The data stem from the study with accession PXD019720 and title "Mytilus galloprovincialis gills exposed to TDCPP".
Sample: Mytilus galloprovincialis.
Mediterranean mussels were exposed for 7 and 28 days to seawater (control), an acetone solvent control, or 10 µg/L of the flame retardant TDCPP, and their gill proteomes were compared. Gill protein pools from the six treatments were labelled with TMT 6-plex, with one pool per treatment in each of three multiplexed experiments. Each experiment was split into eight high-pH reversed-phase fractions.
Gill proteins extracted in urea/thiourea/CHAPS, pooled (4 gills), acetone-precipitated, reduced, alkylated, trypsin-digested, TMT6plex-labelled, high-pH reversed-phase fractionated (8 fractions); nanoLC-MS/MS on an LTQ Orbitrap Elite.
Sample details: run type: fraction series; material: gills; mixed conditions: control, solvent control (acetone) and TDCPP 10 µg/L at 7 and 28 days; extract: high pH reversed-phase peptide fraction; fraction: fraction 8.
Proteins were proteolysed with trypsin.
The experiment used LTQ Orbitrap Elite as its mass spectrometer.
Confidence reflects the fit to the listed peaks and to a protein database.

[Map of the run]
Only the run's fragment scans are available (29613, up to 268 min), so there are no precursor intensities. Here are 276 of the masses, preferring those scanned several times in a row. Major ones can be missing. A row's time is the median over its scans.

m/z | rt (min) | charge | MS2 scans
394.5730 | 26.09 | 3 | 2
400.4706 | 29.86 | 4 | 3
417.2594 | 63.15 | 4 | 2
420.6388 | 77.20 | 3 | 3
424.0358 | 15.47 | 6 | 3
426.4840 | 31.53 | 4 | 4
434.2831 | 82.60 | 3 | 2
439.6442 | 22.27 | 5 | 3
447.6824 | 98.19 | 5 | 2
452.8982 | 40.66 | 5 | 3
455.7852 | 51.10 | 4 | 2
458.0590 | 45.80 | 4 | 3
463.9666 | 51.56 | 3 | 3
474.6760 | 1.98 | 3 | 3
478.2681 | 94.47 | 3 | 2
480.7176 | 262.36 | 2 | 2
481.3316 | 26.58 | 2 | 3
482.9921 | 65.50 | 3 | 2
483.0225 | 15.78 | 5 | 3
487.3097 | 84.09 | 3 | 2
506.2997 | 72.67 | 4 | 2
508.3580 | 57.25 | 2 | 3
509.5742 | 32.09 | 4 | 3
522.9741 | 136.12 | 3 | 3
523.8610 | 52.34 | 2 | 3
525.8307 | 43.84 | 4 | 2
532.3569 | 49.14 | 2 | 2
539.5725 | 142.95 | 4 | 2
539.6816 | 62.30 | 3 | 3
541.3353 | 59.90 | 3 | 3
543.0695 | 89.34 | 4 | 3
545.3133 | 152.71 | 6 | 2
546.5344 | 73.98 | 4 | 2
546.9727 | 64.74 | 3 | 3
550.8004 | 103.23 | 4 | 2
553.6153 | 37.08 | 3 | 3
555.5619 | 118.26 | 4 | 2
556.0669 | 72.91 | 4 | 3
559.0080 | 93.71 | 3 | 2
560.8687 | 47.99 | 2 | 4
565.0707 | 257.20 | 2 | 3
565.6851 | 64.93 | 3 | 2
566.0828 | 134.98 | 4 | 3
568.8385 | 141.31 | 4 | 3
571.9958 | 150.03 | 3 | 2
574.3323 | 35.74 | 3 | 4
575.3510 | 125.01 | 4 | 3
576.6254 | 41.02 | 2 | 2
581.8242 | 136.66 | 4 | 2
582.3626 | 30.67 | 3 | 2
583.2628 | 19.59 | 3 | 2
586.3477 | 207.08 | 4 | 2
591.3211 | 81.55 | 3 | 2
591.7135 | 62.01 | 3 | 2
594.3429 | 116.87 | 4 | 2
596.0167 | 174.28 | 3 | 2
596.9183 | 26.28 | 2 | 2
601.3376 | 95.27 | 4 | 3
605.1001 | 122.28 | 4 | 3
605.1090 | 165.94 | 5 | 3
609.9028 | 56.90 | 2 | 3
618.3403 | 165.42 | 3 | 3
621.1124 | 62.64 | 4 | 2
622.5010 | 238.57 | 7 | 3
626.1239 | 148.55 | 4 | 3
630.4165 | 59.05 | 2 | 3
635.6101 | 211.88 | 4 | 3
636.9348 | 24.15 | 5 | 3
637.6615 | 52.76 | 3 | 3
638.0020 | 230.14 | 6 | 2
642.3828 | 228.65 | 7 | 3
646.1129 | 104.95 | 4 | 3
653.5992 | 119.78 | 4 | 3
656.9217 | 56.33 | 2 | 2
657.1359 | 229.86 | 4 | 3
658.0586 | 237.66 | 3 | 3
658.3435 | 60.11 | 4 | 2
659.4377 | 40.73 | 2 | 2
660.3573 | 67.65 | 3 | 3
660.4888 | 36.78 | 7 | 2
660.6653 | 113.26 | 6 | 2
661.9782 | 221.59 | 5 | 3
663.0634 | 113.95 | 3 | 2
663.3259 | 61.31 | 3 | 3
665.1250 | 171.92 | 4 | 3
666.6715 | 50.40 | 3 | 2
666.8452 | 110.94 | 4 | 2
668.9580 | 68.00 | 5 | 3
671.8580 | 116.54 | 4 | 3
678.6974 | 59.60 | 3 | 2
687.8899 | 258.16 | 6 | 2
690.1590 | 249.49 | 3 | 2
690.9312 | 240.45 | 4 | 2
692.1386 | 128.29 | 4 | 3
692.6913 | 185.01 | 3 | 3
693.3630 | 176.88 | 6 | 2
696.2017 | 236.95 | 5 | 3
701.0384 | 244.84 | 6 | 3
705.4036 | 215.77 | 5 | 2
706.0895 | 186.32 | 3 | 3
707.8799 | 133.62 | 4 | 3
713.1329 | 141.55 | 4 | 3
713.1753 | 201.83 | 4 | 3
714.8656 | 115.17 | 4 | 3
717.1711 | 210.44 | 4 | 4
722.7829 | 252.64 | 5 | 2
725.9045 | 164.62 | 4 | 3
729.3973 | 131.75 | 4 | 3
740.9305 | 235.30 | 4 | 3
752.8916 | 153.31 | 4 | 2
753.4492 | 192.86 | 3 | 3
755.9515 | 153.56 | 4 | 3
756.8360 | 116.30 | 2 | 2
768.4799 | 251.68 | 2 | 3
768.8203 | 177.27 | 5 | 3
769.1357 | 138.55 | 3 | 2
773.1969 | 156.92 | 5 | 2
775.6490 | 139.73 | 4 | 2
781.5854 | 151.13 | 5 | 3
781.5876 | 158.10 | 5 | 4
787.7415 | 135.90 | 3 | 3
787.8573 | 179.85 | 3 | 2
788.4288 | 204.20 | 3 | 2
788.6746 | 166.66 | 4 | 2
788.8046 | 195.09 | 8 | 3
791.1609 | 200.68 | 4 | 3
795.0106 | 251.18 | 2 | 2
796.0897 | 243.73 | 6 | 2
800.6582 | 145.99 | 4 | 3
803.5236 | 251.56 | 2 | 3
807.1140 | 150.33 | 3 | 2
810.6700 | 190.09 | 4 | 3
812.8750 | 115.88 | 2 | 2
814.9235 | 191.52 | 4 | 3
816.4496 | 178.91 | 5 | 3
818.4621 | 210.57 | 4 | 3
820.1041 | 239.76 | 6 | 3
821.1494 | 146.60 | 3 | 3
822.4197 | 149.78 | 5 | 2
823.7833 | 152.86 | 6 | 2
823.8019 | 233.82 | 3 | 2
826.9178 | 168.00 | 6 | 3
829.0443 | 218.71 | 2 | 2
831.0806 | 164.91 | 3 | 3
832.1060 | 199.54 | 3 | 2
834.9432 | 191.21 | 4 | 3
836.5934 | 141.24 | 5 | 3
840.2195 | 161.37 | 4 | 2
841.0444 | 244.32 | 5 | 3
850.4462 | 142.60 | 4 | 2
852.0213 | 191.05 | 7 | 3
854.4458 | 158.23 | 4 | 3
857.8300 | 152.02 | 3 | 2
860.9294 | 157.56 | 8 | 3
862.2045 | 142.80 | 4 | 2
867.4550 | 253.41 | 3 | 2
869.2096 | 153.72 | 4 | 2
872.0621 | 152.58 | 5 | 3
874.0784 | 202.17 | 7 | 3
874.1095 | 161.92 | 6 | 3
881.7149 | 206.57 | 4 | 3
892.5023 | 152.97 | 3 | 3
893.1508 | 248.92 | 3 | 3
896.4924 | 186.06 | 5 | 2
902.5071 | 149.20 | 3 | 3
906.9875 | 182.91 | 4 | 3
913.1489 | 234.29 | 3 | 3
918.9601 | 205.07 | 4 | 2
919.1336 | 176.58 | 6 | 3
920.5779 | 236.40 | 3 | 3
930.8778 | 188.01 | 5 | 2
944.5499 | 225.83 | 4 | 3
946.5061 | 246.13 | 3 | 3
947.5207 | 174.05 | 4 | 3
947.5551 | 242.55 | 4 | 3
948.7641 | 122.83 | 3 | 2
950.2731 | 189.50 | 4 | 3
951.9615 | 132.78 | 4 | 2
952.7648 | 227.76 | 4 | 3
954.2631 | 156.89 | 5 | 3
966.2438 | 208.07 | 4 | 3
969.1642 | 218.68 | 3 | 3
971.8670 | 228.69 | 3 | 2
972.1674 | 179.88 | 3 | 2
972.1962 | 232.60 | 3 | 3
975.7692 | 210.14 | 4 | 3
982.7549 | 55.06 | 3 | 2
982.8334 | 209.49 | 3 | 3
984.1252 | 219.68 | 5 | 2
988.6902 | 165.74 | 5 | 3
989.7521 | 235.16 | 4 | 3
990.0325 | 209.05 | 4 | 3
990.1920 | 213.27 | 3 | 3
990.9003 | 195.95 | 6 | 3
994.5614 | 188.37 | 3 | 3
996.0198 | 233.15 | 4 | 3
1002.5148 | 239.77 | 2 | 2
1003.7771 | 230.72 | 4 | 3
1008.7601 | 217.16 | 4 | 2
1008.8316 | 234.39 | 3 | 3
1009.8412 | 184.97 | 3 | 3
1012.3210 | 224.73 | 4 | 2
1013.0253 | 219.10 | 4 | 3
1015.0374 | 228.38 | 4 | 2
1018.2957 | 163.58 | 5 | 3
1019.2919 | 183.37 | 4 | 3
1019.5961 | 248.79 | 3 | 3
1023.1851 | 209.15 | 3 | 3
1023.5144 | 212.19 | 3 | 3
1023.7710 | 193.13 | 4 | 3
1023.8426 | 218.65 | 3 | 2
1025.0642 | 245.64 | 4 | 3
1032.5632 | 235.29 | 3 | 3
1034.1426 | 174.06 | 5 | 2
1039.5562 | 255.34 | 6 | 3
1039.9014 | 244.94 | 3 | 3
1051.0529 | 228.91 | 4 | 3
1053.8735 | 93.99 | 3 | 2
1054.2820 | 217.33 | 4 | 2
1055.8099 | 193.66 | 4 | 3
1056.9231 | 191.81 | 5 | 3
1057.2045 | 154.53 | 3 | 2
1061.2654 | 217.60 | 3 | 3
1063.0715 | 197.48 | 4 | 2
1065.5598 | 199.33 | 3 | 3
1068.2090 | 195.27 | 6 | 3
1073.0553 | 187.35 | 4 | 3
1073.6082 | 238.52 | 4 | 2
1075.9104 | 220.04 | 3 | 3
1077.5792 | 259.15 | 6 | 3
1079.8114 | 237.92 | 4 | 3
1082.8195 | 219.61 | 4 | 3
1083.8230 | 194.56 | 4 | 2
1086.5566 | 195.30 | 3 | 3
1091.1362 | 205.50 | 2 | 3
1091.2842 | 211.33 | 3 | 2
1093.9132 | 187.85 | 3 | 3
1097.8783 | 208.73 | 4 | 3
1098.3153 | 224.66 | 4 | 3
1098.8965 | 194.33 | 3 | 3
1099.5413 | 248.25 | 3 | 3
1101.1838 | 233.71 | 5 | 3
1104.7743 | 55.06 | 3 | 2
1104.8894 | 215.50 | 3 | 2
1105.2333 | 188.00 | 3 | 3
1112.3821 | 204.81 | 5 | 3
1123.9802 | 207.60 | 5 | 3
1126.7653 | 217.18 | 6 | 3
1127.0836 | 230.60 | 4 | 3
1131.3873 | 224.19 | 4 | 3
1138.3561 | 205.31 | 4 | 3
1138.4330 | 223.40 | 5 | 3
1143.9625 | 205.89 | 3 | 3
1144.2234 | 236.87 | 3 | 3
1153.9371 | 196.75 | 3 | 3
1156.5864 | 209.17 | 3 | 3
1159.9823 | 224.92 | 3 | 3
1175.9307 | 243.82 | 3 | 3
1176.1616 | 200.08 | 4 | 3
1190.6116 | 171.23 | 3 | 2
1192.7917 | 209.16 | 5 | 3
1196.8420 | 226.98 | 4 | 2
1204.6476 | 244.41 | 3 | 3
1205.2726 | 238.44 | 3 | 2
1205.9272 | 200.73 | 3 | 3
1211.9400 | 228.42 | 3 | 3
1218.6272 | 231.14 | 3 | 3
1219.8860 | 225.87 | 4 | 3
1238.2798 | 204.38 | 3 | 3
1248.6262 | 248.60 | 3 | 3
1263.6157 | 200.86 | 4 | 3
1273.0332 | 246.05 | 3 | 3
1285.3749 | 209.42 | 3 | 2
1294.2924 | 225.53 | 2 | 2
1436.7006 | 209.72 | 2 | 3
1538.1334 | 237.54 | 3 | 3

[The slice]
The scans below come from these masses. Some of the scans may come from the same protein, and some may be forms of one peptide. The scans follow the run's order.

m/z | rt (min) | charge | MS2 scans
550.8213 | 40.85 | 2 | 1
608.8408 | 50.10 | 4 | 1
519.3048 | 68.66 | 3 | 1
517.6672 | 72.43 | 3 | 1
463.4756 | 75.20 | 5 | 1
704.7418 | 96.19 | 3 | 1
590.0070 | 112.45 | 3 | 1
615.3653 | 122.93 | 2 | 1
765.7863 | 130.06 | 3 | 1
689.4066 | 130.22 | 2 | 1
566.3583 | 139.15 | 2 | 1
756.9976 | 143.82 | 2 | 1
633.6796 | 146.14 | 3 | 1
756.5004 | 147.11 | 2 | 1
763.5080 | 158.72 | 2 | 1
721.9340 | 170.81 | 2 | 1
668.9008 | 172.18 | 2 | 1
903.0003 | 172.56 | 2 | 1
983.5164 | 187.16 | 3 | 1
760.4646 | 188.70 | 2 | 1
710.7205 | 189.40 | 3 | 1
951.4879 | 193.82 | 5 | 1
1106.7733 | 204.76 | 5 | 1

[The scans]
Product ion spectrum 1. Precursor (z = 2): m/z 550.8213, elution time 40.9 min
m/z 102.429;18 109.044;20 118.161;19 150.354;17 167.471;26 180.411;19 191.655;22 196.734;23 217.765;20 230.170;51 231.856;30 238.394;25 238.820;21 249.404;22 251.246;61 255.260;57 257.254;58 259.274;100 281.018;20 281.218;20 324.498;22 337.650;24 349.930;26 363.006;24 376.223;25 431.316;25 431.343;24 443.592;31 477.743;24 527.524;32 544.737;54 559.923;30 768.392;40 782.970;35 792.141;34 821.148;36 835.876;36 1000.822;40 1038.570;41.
Top candidate: unidentified

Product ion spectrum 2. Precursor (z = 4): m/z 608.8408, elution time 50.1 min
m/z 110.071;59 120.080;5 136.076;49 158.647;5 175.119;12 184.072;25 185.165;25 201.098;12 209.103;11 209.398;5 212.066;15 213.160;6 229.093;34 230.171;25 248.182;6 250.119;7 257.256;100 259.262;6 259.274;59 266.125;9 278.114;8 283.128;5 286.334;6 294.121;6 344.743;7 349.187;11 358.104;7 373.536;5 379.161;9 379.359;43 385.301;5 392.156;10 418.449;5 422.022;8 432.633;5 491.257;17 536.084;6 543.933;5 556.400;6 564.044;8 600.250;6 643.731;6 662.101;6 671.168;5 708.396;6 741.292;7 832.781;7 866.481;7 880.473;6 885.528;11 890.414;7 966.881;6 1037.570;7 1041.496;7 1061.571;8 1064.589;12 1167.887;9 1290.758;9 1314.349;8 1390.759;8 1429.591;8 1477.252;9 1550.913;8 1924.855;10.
Top candidate: NNYAHQGK[+229.1629]LLSK[+229.1629]ESQTR (prob. 90%)
From: C1q domain-containing protein (MGAL_10B042162, A0A8B6FXF1)
Annotated peaks: 175.119 -> y1; 491.257 -> y4; 1064.589 -> y7; 1290.758 -> y9; 229.093 -> b2; 392.156 -> b3; 600.250 -> b5; 212.066 -> b2-NH3; 201.098 -> a2; 110.071 -> imm H; 136.076 -> imm Y; 230.171 -> cleaved tag

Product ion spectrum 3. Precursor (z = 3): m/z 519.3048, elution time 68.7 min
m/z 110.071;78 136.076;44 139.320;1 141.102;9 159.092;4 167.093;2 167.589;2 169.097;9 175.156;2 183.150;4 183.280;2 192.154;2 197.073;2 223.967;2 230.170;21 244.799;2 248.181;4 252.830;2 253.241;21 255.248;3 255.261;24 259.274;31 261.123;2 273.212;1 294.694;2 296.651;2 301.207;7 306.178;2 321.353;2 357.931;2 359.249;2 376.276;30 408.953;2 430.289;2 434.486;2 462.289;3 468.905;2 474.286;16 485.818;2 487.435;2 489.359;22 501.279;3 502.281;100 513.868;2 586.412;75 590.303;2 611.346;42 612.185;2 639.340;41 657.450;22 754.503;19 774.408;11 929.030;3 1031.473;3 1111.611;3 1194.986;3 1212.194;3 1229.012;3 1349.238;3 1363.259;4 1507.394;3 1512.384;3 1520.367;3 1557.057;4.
Top candidate: [+229.1629]-ASGGHYPAPLK[+229.1629] (prob. 99%)
From: Trifunctional enzyme subunit alpha, mitochondrial (MGAL_10B033388, A0A8B6CMG1)
Annotated peaks: 376.276 -> y1; 489.359 -> y2; 586.412 -> y3; 657.450 -> y4; 754.503 -> y5; 301.207 -> b1; 502.281 -> b4; 639.340 -> b5; 359.249 -> y1-NH3; 273.212 -> a1; 474.286 -> a4; 611.346 -> a5; 141.102 -> int PA-CO; 169.097 -> int PA; 261.123 -> int YP; 110.071 -> imm H; 136.076 -> imm Y; 230.170 -> cleaved tag

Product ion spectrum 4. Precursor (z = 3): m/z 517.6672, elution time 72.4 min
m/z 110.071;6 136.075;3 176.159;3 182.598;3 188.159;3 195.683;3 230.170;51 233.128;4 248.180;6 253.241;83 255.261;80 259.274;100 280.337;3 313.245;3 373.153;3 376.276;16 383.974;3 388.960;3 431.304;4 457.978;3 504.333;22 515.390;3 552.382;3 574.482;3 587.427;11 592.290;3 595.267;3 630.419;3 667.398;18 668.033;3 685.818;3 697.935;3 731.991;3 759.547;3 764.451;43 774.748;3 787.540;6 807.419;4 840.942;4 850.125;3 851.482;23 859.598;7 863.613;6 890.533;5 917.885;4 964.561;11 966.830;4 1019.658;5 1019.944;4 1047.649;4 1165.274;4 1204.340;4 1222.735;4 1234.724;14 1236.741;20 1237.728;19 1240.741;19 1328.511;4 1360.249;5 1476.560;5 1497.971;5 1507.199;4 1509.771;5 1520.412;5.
Top candidate: [+229.1629]-K[+229.1629]ISPYQK[+229.1629] (prob. 99%)
From: Large ribosomal subunit protein uL13 (MGAL_10B071448, A0A8B6G7J5)
Annotated peaks: 376.276 -> y1; 504.333 -> y2; 667.398 -> y3; 764.451 -> y4; 851.482 -> y5; 964.561 -> y6; 587.427 -> b1; 787.540 -> b3; 1047.649 -> b5; 759.547 -> a3; 1019.658 -> a5; 136.075 -> imm Y; 230.170 -> cleaved tag

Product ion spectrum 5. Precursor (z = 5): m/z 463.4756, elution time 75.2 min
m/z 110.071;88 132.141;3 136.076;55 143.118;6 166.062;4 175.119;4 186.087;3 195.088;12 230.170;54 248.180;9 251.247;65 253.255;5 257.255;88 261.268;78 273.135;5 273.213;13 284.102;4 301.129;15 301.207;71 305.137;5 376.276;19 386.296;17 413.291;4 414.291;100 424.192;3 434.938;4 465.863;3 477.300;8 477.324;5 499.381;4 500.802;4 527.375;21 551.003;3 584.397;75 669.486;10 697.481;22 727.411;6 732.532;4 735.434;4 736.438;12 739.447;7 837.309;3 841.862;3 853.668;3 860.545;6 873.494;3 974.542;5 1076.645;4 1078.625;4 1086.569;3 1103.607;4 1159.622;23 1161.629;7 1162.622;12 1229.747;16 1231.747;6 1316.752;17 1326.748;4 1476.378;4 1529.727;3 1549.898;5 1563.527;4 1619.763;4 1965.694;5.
Top candidate: [+229.1629]-ALIGLYHGQTHC[+57.0215]K[+229.1629]K[+229.1629] (prob. 99%)
From: Trifunctional enzyme subunit alpha, mitochondrial (MGAL_10B033388, A0A8B6CMG1)
Annotated peaks: 376.276 -> y1; 1316.752 -> y7; 727.411 -> y8(2+); 301.207 -> b1; 414.291 -> b2; 527.375 -> b3; 584.397 -> b4; 697.481 -> b5; 860.545 -> b6; 273.213 -> a1; 386.296 -> a2; 499.381 -> a3; 669.486 -> a5; 186.087 -> int GQ; 195.088 -> int HG; 273.135 -> int YH-CO; 301.129 -> int YH; 424.192 -> int HGQT; 110.071 -> imm H; 136.076 -> imm Y; 230.170 -> cleaved tag

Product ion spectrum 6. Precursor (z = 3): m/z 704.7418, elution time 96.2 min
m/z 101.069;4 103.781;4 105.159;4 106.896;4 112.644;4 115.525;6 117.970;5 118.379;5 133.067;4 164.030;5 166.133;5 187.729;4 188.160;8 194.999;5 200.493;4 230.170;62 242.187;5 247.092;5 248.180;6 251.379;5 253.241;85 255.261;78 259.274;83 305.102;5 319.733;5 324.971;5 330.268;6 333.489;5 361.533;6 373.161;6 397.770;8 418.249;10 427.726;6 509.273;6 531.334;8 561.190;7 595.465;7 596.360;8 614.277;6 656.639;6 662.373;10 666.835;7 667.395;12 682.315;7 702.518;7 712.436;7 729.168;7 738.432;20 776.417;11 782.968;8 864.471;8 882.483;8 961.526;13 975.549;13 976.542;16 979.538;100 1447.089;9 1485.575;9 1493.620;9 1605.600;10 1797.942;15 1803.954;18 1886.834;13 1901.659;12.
Top candidate: [+229.1629]-TSLMNK[+229.1629]PGSAAGYK[+229.1629] (prob. 99%)
From: Trifunctional enzyme subunit alpha, mitochondrial (MGAL_10B033388, A0A8B6CMG1)
Annotated peaks: 596.360 -> y3; 667.395 -> y4; 738.432 -> y5; 882.483 -> y7; 979.538 -> y8; 418.249 -> b2; 531.334 -> b3; 662.373 -> b4; 776.417 -> b5; 864.471 -> y7-H2O; 961.526 -> y8-H2O; 230.170 -> cleaved tag

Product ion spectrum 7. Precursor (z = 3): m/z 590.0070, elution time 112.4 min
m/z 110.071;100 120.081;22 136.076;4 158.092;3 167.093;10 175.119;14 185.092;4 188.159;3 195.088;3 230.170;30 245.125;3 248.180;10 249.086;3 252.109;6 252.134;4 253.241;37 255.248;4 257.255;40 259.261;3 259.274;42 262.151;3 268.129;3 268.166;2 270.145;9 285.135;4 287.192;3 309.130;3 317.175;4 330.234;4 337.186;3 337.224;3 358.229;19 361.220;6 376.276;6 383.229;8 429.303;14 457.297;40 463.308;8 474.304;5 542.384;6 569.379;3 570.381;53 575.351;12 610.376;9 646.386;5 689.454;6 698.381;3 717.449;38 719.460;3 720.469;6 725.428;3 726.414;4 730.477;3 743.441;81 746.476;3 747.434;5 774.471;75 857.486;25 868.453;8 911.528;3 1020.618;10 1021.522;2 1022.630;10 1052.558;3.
Top candidate: [+229.1629]-GAVLFGHNPATIVSR (prob. 99%)
From: Uncharacterized protein (MGAL_10B064854, A0A8B6CSW2)
Annotated peaks: 175.119 -> y1; 262.151 -> y2; 361.220 -> y3; 474.304 -> y4; 575.351 -> y5; 646.386 -> y6; 743.441 -> y7; 857.486 -> y8; 287.192 -> b1; 358.229 -> b2; 457.297 -> b3; 570.381 -> b4; 717.449 -> b5; 774.471 -> b6; 911.528 -> b7; 158.092 -> y1-NH3; 245.125 -> y2-NH3; 725.428 -> y7-H2O; 726.414 -> y7-NH3; 330.234 -> a2; 429.303 -> a3; 542.384 -> a4; 689.454 -> a5; 746.476 -> a6; 167.093 -> int GH-CO; 195.088 -> int GH; 252.109 -> int HN; 252.134 -> int PAT-H2O; 270.145 -> int PAT; 309.130 -> int GHN; 383.229 -> int PATI; 110.071 -> imm H; 120.081 -> imm F; 230.170 -> cleaved tag

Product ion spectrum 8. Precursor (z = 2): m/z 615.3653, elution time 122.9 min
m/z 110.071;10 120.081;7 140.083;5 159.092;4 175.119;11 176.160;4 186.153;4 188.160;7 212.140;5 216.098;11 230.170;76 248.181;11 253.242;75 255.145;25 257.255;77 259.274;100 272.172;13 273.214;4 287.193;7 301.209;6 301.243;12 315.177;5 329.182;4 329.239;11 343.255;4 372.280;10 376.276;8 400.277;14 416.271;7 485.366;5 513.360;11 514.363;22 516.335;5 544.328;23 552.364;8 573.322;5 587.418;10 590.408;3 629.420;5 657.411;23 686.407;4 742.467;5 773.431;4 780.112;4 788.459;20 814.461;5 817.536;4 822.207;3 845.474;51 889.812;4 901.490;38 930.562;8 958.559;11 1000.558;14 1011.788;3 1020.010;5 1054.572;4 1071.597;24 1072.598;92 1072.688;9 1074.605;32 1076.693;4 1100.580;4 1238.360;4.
Top candidate: [+229.1629]-VSQIMGLPR (prob. 99%)
From: TLDc domain-containing protein (MGAL_10B052933, A0A8B6FSU5)
Annotated peaks: 175.119 -> y1; 272.172 -> y2; 573.322 -> y5; 686.407 -> y6; 814.461 -> y7; 901.490 -> y8; 329.239 -> b1; 416.271 -> b2; 544.328 -> b3; 657.411 -> b4; 788.459 -> b5; 845.474 -> b6; 958.559 -> b7; 255.145 -> y2-NH3; 301.243 -> a1; 516.335 -> a3; 629.420 -> a4; 930.562 -> a7; 329.182 -> int SQI; 230.170 -> cleaved tag

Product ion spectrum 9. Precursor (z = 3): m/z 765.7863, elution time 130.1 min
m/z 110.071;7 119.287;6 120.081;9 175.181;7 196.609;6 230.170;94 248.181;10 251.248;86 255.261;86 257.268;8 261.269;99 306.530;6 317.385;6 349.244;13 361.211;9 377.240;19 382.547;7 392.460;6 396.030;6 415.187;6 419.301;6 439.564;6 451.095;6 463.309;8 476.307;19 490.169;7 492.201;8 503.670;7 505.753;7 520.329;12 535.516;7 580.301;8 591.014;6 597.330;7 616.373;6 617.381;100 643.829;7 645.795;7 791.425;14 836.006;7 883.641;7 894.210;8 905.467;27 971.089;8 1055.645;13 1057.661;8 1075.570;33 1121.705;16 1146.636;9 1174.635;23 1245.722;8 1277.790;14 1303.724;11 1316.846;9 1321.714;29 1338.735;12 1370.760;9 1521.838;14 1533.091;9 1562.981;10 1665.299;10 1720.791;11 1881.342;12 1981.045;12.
Top candidate: [+229.1629]-FVSGGGGNLGVFK[+229.1629]PGSK[+229.1629] (prob. 99%)
From: Uncharacterized protein (MGAL_10B064854, A0A8B6CSW2)
Annotated peaks: 463.309 -> y2; 520.329 -> y3; 617.381 -> y4; 1121.705 -> y6; 1277.790 -> y8; 377.240 -> b1; 476.307 -> b2; 791.425 -> b7; 905.467 -> b8; 1075.570 -> b10; 1174.635 -> b11; 1321.714 -> b12; 349.244 -> a1; 120.081 -> imm F; 230.170 -> cleaved tag

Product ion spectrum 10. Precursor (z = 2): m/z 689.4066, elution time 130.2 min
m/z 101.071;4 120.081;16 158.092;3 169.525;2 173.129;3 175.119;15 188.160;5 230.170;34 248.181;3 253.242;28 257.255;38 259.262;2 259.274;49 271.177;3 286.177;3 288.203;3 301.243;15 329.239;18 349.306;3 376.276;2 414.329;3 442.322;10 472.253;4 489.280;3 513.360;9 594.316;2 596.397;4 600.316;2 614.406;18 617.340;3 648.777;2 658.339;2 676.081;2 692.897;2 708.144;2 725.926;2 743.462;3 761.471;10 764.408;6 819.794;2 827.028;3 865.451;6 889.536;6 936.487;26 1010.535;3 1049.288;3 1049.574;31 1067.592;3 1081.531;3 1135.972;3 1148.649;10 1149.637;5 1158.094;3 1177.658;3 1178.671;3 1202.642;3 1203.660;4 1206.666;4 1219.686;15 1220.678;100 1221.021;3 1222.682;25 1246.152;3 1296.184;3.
Top candidate: [+229.1629]-VIATFQNSLR (prob. 99%)
From: Uncharacterized protein (MGAL_10B087404, A0A8B6FSV1)
Annotated peaks: 175.119 -> y1; 288.203 -> y2; 489.280 -> y4; 617.340 -> y5; 764.408 -> y6; 865.451 -> y7; 936.487 -> y8; 1049.574 -> y9; 329.239 -> b1; 442.322 -> b2; 513.360 -> b3; 614.406 -> b4; 761.471 -> b5; 889.536 -> b6; 158.092 -> y1-NH3; 271.177 -> y2-NH3; 472.253 -> y4-NH3; 600.316 -> y5-NH3; 596.397 -> b4-H2O; 743.462 -> b5-H2O; 301.243 -> a1; 414.329 -> a2; 286.177 -> int IAT; 101.071 -> imm Q; 120.081 -> imm F; 230.170 -> cleaved tag

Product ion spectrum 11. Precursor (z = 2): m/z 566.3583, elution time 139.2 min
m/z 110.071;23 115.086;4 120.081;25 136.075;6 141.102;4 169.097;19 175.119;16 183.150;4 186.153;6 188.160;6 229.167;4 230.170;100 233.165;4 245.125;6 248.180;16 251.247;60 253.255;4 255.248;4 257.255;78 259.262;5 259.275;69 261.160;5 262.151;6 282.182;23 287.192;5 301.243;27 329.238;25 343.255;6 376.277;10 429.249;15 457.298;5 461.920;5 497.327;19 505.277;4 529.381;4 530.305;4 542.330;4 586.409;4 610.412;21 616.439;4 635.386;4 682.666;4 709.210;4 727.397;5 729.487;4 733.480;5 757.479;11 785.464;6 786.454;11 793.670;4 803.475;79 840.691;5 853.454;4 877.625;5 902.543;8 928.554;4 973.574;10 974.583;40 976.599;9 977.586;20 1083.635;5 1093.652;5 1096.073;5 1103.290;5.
Top candidate: [+229.1629]-VPAIFISR (prob. 90%)
From: Partitioning defective protein 6 (MGAL_10B061622, A0A8B6F0G8)
Annotated peaks: 175.119 -> y1; 262.151 -> y2; 635.386 -> y5; 803.475 -> y7; 329.238 -> b1; 497.327 -> b3; 610.412 -> b4; 757.479 -> b5; 245.125 -> y2-NH3; 505.277 -> y4-NH3; 785.464 -> y7-H2O; 786.454 -> y7-NH3; 301.243 -> a1; 729.487 -> a5; 282.182 -> int PAI; 429.249 -> int PAIF; 542.330 -> int PAIFI; 120.081 -> imm F; 230.170 -> cleaved tag

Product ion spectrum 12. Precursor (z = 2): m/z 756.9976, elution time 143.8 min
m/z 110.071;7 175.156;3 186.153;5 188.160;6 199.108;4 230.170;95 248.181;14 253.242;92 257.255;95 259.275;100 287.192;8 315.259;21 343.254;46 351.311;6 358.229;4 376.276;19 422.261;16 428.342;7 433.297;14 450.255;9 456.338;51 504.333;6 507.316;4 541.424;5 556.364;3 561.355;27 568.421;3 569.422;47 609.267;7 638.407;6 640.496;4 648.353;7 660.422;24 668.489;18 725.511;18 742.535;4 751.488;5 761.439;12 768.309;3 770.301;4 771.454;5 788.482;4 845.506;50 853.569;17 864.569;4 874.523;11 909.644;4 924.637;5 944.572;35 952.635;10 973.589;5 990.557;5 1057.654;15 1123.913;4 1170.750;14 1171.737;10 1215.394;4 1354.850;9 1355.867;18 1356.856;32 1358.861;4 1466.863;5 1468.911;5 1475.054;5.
Top candidate: [+229.1629]-ILLVGQVGAGK[+229.1629] (prob. 98%)
From: TLDc domain-containing protein (MGAL_10B052933, A0A8B6FSU5)
Annotated peaks: 376.276 -> y1; 433.297 -> y2; 504.333 -> y3; 561.355 -> y4; 660.422 -> y5; 788.482 -> y6; 845.506 -> y7; 944.572 -> y8; 1057.654 -> y9; 1170.750 -> y10; 343.254 -> b1; 456.338 -> b2; 569.422 -> b3; 668.489 -> b4; 725.511 -> b5; 853.569 -> b6; 952.635 -> b7; 771.454 -> y6-NH3; 315.259 -> a1; 428.342 -> a2; 541.424 -> a3; 640.496 -> a4; 924.637 -> a7; 230.170 -> cleaved tag

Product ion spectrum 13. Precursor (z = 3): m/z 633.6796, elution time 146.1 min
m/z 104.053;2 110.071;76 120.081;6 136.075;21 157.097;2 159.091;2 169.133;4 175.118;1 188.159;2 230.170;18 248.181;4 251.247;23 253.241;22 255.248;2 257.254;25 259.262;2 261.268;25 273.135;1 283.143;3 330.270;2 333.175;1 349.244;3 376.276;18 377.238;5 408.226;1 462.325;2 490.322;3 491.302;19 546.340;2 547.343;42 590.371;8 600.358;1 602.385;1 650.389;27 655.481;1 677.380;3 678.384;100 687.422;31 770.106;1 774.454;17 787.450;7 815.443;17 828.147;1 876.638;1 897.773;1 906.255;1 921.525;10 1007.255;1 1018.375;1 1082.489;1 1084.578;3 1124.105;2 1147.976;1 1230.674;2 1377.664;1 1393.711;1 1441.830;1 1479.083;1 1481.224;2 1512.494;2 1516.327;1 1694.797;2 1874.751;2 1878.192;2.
Top candidate: [+229.1629]-FIGMHYFSPVDK[+229.1629] (prob. 99%)
From: Trifunctional enzyme subunit alpha, mitochondrial (MGAL_10B033388, A0A8B6CMG1)
Annotated peaks: 376.276 -> y1; 491.302 -> y2; 590.371 -> y3; 687.422 -> y4; 774.454 -> y5; 921.525 -> y6; 1084.578 -> y7; 377.238 -> b1; 490.322 -> b2; 547.343 -> b3; 678.384 -> b4; 815.443 -> b5; 408.226 -> b5(2+); 349.244 -> a1; 462.325 -> a2; 650.389 -> a4; 787.450 -> a5; 104.053 -> imm M; 110.071 -> imm H; 120.081 -> imm F; 136.075 -> imm Y; 230.170 -> cleaved tag

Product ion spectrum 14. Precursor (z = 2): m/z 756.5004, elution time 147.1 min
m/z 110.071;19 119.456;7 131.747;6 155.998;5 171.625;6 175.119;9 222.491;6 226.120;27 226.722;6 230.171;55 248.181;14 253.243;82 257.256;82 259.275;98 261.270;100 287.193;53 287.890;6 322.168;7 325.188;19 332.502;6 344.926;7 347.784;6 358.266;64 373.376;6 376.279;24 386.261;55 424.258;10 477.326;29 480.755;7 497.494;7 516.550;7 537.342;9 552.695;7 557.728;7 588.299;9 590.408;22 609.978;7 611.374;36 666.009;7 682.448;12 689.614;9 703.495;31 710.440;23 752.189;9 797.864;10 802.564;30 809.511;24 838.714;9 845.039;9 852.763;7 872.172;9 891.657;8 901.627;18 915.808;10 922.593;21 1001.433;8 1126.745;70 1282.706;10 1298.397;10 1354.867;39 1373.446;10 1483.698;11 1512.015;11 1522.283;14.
Top candidate: [+229.1629]-GVPQVVLLTK[+229.1629] (prob. 99%)
From: a variant or close relative of TLDc domain-containing protein (MGAL_10B052933, A0A8B6FSU5)
Annotated peaks: 376.279 -> y1; 477.326 -> y2; 590.408 -> y3; 703.495 -> y4; 802.564 -> y5; 901.627 -> y6; 1126.745 -> y8; 287.193 -> b1; 386.261 -> b2; 611.374 -> b4; 710.440 -> b5; 809.511 -> b6; 922.593 -> b7; 358.266 -> a2; 682.448 -> a5; 325.188 -> int VPQ; 424.258 -> int VPQV; 537.342 -> int PQVVL; 230.171 -> cleaved tag

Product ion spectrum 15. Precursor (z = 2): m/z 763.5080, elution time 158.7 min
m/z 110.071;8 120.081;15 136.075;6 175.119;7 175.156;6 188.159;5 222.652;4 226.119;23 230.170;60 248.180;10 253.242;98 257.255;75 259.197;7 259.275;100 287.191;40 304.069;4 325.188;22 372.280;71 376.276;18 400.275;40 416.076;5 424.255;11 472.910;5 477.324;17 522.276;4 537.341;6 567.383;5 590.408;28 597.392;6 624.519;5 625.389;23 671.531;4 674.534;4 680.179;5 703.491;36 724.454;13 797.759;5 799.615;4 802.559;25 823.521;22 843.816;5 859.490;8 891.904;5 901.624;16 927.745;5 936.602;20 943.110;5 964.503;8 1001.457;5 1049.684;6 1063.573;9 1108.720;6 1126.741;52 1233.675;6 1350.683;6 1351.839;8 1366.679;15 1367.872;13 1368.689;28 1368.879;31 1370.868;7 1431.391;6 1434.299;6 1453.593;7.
Top candidate: [+229.1629]-GIPQVVLLTK[+229.1629] (prob. 99%)
From: TLDc domain-containing protein (MGAL_10B052933, A0A8B6FSU5)
Annotated peaks: 376.276 -> y1; 477.324 -> y2; 590.408 -> y3; 703.491 -> y4; 802.559 -> y5; 901.624 -> y6; 1126.741 -> y8; 287.191 -> b1; 400.275 -> b2; 625.389 -> b4; 724.454 -> b5; 823.521 -> b6; 936.602 -> b7; 1049.684 -> b8; 1108.720 -> y8-H2O; 259.197 -> a1; 372.280 -> a2; 597.392 -> a4; 325.188 -> int PQV; 424.255 -> int PQVV; 537.341 -> int PQVVL; 230.170 -> cleaved tag

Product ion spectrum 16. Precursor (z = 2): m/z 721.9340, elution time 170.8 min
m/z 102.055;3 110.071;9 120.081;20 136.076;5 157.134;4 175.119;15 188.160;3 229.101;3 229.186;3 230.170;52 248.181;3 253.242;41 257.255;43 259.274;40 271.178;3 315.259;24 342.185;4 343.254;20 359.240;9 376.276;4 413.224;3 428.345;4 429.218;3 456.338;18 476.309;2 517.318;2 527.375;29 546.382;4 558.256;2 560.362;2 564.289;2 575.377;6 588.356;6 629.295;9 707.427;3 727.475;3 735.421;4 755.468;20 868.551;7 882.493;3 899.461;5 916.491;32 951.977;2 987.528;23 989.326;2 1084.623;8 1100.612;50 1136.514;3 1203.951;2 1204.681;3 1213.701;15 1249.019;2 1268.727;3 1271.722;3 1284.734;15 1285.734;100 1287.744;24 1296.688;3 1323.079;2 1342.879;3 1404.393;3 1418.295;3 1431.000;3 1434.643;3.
Top candidate: [+229.1629]-ILAPMLSEAIR (prob. 99%)
From: Trifunctional enzyme subunit alpha, mitochondrial (MGAL_10B033388, A0A8B6CMG1)
Annotated peaks: 175.119 -> y1; 359.240 -> y3; 916.491 -> y8; 987.528 -> y9; 1100.612 -> y10; 343.254 -> b1; 456.338 -> b2; 527.375 -> b3; 755.468 -> b5; 868.551 -> b6; 1084.623 -> b8; 271.178 -> y2-NH3; 899.461 -> y8-NH3; 315.259 -> a1; 428.345 -> a2; 727.475 -> a5; 342.185 -> int PML; 413.224 -> int LAPM; 429.218 -> int PMLS; 558.256 -> int PMLSE; 629.295 -> int PMLSEA; 102.055 -> imm E; 230.170 -> cleaved tag

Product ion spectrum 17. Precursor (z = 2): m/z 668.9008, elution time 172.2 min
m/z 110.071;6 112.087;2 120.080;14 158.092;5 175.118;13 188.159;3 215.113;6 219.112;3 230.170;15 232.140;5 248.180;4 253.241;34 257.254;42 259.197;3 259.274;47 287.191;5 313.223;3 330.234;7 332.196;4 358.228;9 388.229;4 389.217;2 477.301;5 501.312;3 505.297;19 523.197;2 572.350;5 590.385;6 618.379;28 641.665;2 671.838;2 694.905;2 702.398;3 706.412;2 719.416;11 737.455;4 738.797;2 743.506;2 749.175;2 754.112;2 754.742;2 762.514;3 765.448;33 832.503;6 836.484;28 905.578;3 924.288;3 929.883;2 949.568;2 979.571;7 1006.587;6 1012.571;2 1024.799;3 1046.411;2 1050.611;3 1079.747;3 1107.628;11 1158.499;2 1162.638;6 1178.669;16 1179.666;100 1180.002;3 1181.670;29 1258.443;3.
Top candidate: [+229.1629]-GAFIFAIGVGR (prob. 99%)
From: VWFA domain-containing protein (MGAL_10B052808, A0A8B6CB10)
Annotated peaks: 175.118 -> y1; 232.140 -> y2; 388.229 -> y4; 501.312 -> y5; 572.350 -> y6; 719.416 -> y7; 832.503 -> y8; 979.571 -> y9; 1050.611 -> y10; 287.191 -> b1; 358.228 -> b2; 505.297 -> b3; 618.379 -> b4; 765.448 -> b5; 836.484 -> b6; 949.568 -> b7; 1006.587 -> b8; 158.092 -> y1-NH3; 215.113 -> y2-NH3; 702.398 -> y7-NH3; 259.197 -> a1; 330.234 -> a2; 477.301 -> a3; 590.385 -> a4; 737.455 -> a5; 332.196 -> int AFI; 389.217 -> int FAIG; 112.087 -> imm R-NH3; 120.080 -> imm F; 230.170 -> cleaved tag

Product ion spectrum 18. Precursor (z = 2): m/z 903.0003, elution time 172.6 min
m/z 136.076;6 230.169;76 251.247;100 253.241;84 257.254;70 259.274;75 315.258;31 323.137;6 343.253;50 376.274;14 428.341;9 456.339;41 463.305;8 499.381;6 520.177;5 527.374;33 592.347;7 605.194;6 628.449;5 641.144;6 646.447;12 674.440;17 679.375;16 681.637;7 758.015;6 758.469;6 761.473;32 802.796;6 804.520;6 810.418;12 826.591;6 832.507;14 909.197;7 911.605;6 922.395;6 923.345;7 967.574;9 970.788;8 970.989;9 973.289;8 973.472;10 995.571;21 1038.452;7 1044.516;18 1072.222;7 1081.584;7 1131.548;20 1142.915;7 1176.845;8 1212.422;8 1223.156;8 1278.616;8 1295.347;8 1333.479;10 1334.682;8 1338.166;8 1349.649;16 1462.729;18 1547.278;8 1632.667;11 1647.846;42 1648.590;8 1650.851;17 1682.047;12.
Top candidate: [+229.1629]-LIAFSAYMSESK[+229.1629] (prob. 99%)
From: C1q domain-containing protein (MGAL_10B042162, A0A8B6FXF1)
Annotated peaks: 376.274 -> y1; 463.305 -> y2; 592.347 -> y3; 679.375 -> y4; 810.418 -> y5; 973.472 -> y6; 1044.516 -> y7; 1131.548 -> y8; 1278.616 -> y9; 1349.649 -> y10; 1462.729 -> y11; 343.253 -> b1; 456.339 -> b2; 527.374 -> b3; 674.440 -> b4; 761.473 -> b5; 832.507 -> b6; 995.571 -> b7; 315.258 -> a1; 428.341 -> a2; 499.381 -> a3; 646.447 -> a4; 967.574 -> a7; 136.076 -> imm Y; 230.169 -> cleaved tag

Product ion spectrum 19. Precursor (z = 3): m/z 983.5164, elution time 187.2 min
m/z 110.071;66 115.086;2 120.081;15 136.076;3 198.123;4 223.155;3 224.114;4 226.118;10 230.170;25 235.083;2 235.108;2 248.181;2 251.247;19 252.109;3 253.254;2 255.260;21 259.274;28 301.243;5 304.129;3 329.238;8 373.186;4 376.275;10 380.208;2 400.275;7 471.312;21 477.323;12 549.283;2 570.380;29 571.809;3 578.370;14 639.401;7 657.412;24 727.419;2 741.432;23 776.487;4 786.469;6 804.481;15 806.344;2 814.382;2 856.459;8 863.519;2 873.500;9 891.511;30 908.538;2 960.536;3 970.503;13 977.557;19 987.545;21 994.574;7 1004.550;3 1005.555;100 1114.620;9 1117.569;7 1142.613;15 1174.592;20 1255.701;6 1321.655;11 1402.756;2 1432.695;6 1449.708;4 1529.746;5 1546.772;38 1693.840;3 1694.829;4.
Top candidate: [+229.1629]-VAAVSFSNHLFPQFGFNDYTTK[+229.1629] (prob. 99%)
From: VWFA domain-containing protein (MGAL_10B052808, A0A8B6CB10)
Annotated peaks: 376.275 -> y1; 477.323 -> y2; 578.370 -> y3; 741.432 -> y4; 856.459 -> y5; 970.503 -> y6; 1117.569 -> y7; 1174.592 -> y8; 1321.655 -> y9; 1449.708 -> y10; 1546.772 -> y11; 1693.840 -> y12; 329.238 -> b1; 400.275 -> b2; 471.312 -> b3; 570.380 -> b4; 657.412 -> b5; 804.481 -> b6; 891.511 -> b7; 1005.555 -> b8; 1142.613 -> b9; 571.809 -> b9(2+); 1255.701 -> b10; 1402.756 -> b11; 1432.695 -> y10-NH3; 1529.746 -> y11-NH3; 639.401 -> b5-H2O; 786.469 -> b6-H2O; 873.500 -> b7-H2O; 987.545 -> b8-H2O; 301.243 -> a1; 776.487 -> a6; 863.519 -> a7; 977.557 -> a8; 1114.620 -> a9; 198.123 -> int PQ-CO; 224.114 -> int NH-CO; 226.118 -> int PQ; 235.108 -> int SF; 252.109 -> int NH; 373.186 -> int FPQ; 110.071 -> imm H; 120.081 -> imm F; 136.076 -> imm Y; 230.170 -> cleaved tag; 1694.829 -> y12 13C

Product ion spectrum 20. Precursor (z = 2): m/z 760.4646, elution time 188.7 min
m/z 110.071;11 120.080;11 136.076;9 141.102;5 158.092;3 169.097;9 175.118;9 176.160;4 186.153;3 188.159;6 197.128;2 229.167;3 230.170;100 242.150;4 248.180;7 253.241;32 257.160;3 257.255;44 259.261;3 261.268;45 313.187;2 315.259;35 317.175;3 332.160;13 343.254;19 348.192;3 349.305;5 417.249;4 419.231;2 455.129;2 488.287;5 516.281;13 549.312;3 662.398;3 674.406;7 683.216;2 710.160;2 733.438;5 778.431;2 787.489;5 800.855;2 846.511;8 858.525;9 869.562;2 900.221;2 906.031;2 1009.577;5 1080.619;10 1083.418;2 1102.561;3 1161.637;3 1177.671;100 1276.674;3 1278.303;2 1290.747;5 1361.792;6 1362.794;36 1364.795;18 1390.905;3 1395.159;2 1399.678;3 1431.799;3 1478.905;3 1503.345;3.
Top candidate: [+229.1629]-IPAYLAIQFVR (prob. 99%)
From: ubiquitinyl hydrolase 1 (MGAL_10B033904, A0A8B6DDL3)
Annotated peaks: 175.118 -> y1; 549.312 -> y4; 662.398 -> y5; 733.438 -> y6; 846.511 -> y7; 1009.577 -> y8; 1080.619 -> y9; 1177.671 -> y10; 343.254 -> b1; 674.406 -> b4; 787.489 -> b5; 858.525 -> b6; 158.092 -> y1-NH3; 257.160 -> y2-NH3; 315.259 -> a1; 313.187 -> int AIQ; 332.160 -> int PAY; 348.192 -> int AYL; 419.231 -> int AYLA; 488.287 -> int IQFV; 516.281 -> int PAYLA; 120.080 -> imm F; 136.076 -> imm Y; 230.170 -> cleaved tag

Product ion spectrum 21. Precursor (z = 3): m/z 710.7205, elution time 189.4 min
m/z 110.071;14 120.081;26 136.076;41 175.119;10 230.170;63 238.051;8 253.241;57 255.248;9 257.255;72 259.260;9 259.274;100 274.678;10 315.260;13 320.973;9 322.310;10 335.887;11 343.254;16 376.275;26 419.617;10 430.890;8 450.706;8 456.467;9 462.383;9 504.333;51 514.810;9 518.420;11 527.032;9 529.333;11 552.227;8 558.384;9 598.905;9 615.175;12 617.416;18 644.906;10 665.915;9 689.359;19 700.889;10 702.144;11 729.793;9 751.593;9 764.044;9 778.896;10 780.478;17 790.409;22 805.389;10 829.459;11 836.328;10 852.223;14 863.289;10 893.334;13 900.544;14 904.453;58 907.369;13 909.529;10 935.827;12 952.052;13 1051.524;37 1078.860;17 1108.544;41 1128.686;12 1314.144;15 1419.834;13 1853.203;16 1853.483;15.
Top candidate: [+229.1629]-IWC[+57.0215]TNFGIEYIQK[+229.1629] (prob. 99%)
From: Peroxidase (MGAL_10B059459, A0A8B6GSJ9)
Annotated peaks: 376.275 -> y1; 504.333 -> y2; 617.416 -> y3; 780.478 -> y4; 909.529 -> y5; 343.254 -> b1; 529.333 -> b2; 689.359 -> b3; 790.409 -> b4; 904.453 -> b5; 1051.524 -> b6; 1108.544 -> b7; 315.260 -> a1; 120.081 -> imm F; 136.076 -> imm Y; 230.170 -> cleaved tag

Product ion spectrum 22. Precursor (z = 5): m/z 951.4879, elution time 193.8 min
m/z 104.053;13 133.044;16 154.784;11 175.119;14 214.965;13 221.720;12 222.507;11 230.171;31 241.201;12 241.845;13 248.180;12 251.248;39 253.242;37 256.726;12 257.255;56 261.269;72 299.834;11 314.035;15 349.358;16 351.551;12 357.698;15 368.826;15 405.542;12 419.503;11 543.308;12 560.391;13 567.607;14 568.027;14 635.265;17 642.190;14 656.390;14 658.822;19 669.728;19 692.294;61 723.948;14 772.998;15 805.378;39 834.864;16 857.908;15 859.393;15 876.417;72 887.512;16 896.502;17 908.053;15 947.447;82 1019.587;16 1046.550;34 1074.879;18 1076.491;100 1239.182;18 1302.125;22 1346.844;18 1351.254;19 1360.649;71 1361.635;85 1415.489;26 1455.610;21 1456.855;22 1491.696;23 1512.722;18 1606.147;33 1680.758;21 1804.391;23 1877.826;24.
Top candidate: [+229.1629]-GQQIFQDVENC[+57.0215]K[+229.1629]K[+229.1629]PVVAAIMGTC[+57.0215]MGGGLEAALGC[+57.0215]HYR (prob. 90%)
From: Trifunctional enzyme subunit alpha, mitochondrial (MGAL_10B033388, A0A8B6CMG1)
Annotated peaks: 175.119 -> y1; 635.265 -> y4; 692.294 -> y5; 805.378 -> y6; 876.417 -> y7; 947.447 -> y8; 1076.491 -> y9; 1360.649 -> y13; 1491.696 -> y14; 543.308 -> b3; 656.390 -> b4; 1046.550 -> b7; 859.393 -> y7-NH3; 104.053 -> imm M; 133.044 -> imm C(cam); 230.171 -> cleaved tag

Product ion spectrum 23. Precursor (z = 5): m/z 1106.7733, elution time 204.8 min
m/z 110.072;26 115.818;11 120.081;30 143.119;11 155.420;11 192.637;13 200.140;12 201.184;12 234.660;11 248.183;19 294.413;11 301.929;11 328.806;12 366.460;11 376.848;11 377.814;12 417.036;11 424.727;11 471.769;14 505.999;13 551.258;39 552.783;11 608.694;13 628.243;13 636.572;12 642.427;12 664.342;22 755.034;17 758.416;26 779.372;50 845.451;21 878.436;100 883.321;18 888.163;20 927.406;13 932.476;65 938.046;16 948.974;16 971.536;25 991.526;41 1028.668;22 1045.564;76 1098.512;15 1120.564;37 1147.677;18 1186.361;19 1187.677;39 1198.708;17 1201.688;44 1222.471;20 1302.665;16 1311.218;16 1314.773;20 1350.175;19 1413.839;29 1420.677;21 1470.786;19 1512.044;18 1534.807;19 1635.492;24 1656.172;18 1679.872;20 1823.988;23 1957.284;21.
Top candidate: unidentified

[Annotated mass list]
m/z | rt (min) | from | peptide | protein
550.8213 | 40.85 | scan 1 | no label | -
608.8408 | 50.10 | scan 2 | NNYAHQGK[+229.1629]LLSK[+229.1629]ESQTR | C1q domain-containing protein (A0A8B6FXF1)
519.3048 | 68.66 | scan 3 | [+229.1629]-ASGGHYPAPLK[+229.1629] | Trifunctional enzyme subunit alpha, mitochondrial (A0A8B6CMG1)
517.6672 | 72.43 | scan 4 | [+229.1629]-K[+229.1629]ISPYQK[+229.1629] | Large ribosomal subunit protein uL13 (A0A8B6G7J5)
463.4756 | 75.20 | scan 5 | [+229.1629]-ALIGLYHGQTHC[+57.0215]K[+229.1629]K[+229.1629] | Trifunctional enzyme subunit alpha, mitochondrial (A0A8B6CMG1)
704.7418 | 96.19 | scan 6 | [+229.1629]-TSLMNK[+229.1629]PGSAAGYK[+229.1629] | Trifunctional enzyme subunit alpha, mitochondrial (A0A8B6CMG1)
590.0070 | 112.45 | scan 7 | [+229.1629]-GAVLFGHNPATIVSR | Uncharacterized protein (A0A8B6CSW2)
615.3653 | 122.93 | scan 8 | [+229.1629]-VSQIMGLPR | TLDc domain-containing protein (A0A8B6FSU5)
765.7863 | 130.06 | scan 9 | [+229.1629]-FVSGGGGNLGVFK[+229.1629]PGSK[+229.1629] | Uncharacterized protein (A0A8B6CSW2)
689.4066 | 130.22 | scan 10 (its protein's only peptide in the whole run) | [+229.1629]-VIATFQNSLR | Uncharacterized protein (A0A8B6FSV1) (rests on one peptide)
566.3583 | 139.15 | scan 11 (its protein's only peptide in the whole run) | [+229.1629]-VPAIFISR | Partitioning defective protein 6 (A0A8B6F0G8) (rests on one peptide)
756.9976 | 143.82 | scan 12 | [+229.1629]-ILLVGQVGAGK[+229.1629] | TLDc domain-containing protein (A0A8B6FSU5)
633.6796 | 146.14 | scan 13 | [+229.1629]-FIGMHYFSPVDK[+229.1629] | Trifunctional enzyme subunit alpha, mitochondrial (A0A8B6CMG1)
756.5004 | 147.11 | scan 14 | [+229.1629]-GVPQVVLLTK[+229.1629] | a variant or close relative of TLDc domain-containing protein (A0A8B6FSU5)
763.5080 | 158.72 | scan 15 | [+229.1629]-GIPQVVLLTK[+229.1629] | TLDc domain-containing protein (A0A8B6FSU5)
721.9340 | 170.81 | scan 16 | [+229.1629]-ILAPMLSEAIR | Trifunctional enzyme subunit alpha, mitochondrial (A0A8B6CMG1)
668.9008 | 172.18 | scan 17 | [+229.1629]-GAFIFAIGVGR | VWFA domain-containing protein (A0A8B6CB10)
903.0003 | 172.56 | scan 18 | [+229.1629]-LIAFSAYMSESK[+229.1629] | C1q domain-containing protein (A0A8B6FXF1)
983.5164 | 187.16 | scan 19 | [+229.1629]-VAAVSFSNHLFPQFGFNDYTTK[+229.1629] | VWFA domain-containing protein (A0A8B6CB10)
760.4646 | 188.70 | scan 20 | [+229.1629]-IPAYLAIQFVR | ubiquitinyl hydrolase 1 (A0A8B6DDL3)
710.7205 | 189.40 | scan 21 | [+229.1629]-IWC[+57.0215]TNFGIEYIQK[+229.1629] | Peroxidase (A0A8B6GSJ9)
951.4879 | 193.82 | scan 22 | [+229.1629]-GQQIFQDVENC[+57.0215]K[+229.1629]K[+229.1629]PVVAAIMGTC[+57.0215]MGGGLEAALGC[+57.0215]HYR | Trifunctional enzyme subunit alpha, mitochondrial (A0A8B6CMG1)
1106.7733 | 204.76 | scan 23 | no label | -

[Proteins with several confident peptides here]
- Scans 2 and 18: 2 peptides of C1q domain-containing protein (MGAL_10B042162, A0A8B6FXF1). These scans cover residues 28-39 and 149-165 of its 174 residues.
- Scans 3, 5, 6, 13, 16 and 22: 6 peptides of Trifunctional enzyme subunit alpha, mitochondrial (MGAL_10B033388, A0A8B6CMG1). These scans cover residues 122-158, 292-302, 309-322, 339-352, 495-506 and 551-561 of its 764 residues.
- Scans 7 and 9: 2 peptides of Uncharacterized protein (MGAL_10B064854, A0A8B6CSW2). These scans cover residues 226-242 and 448-462 of its 602 residues.
- Scans 8, 12, 14 and 15: 4 peptides of TLDc domain-containing protein (MGAL_10B052933, A0A8B6FSU5) or of its close relatives.
- Scans 17 and 19: 2 peptides of VWFA domain-containing protein (MGAL_10B052808, A0A8B6CB10). These scans cover residues 76-97 and 179-189 of its 443 residues.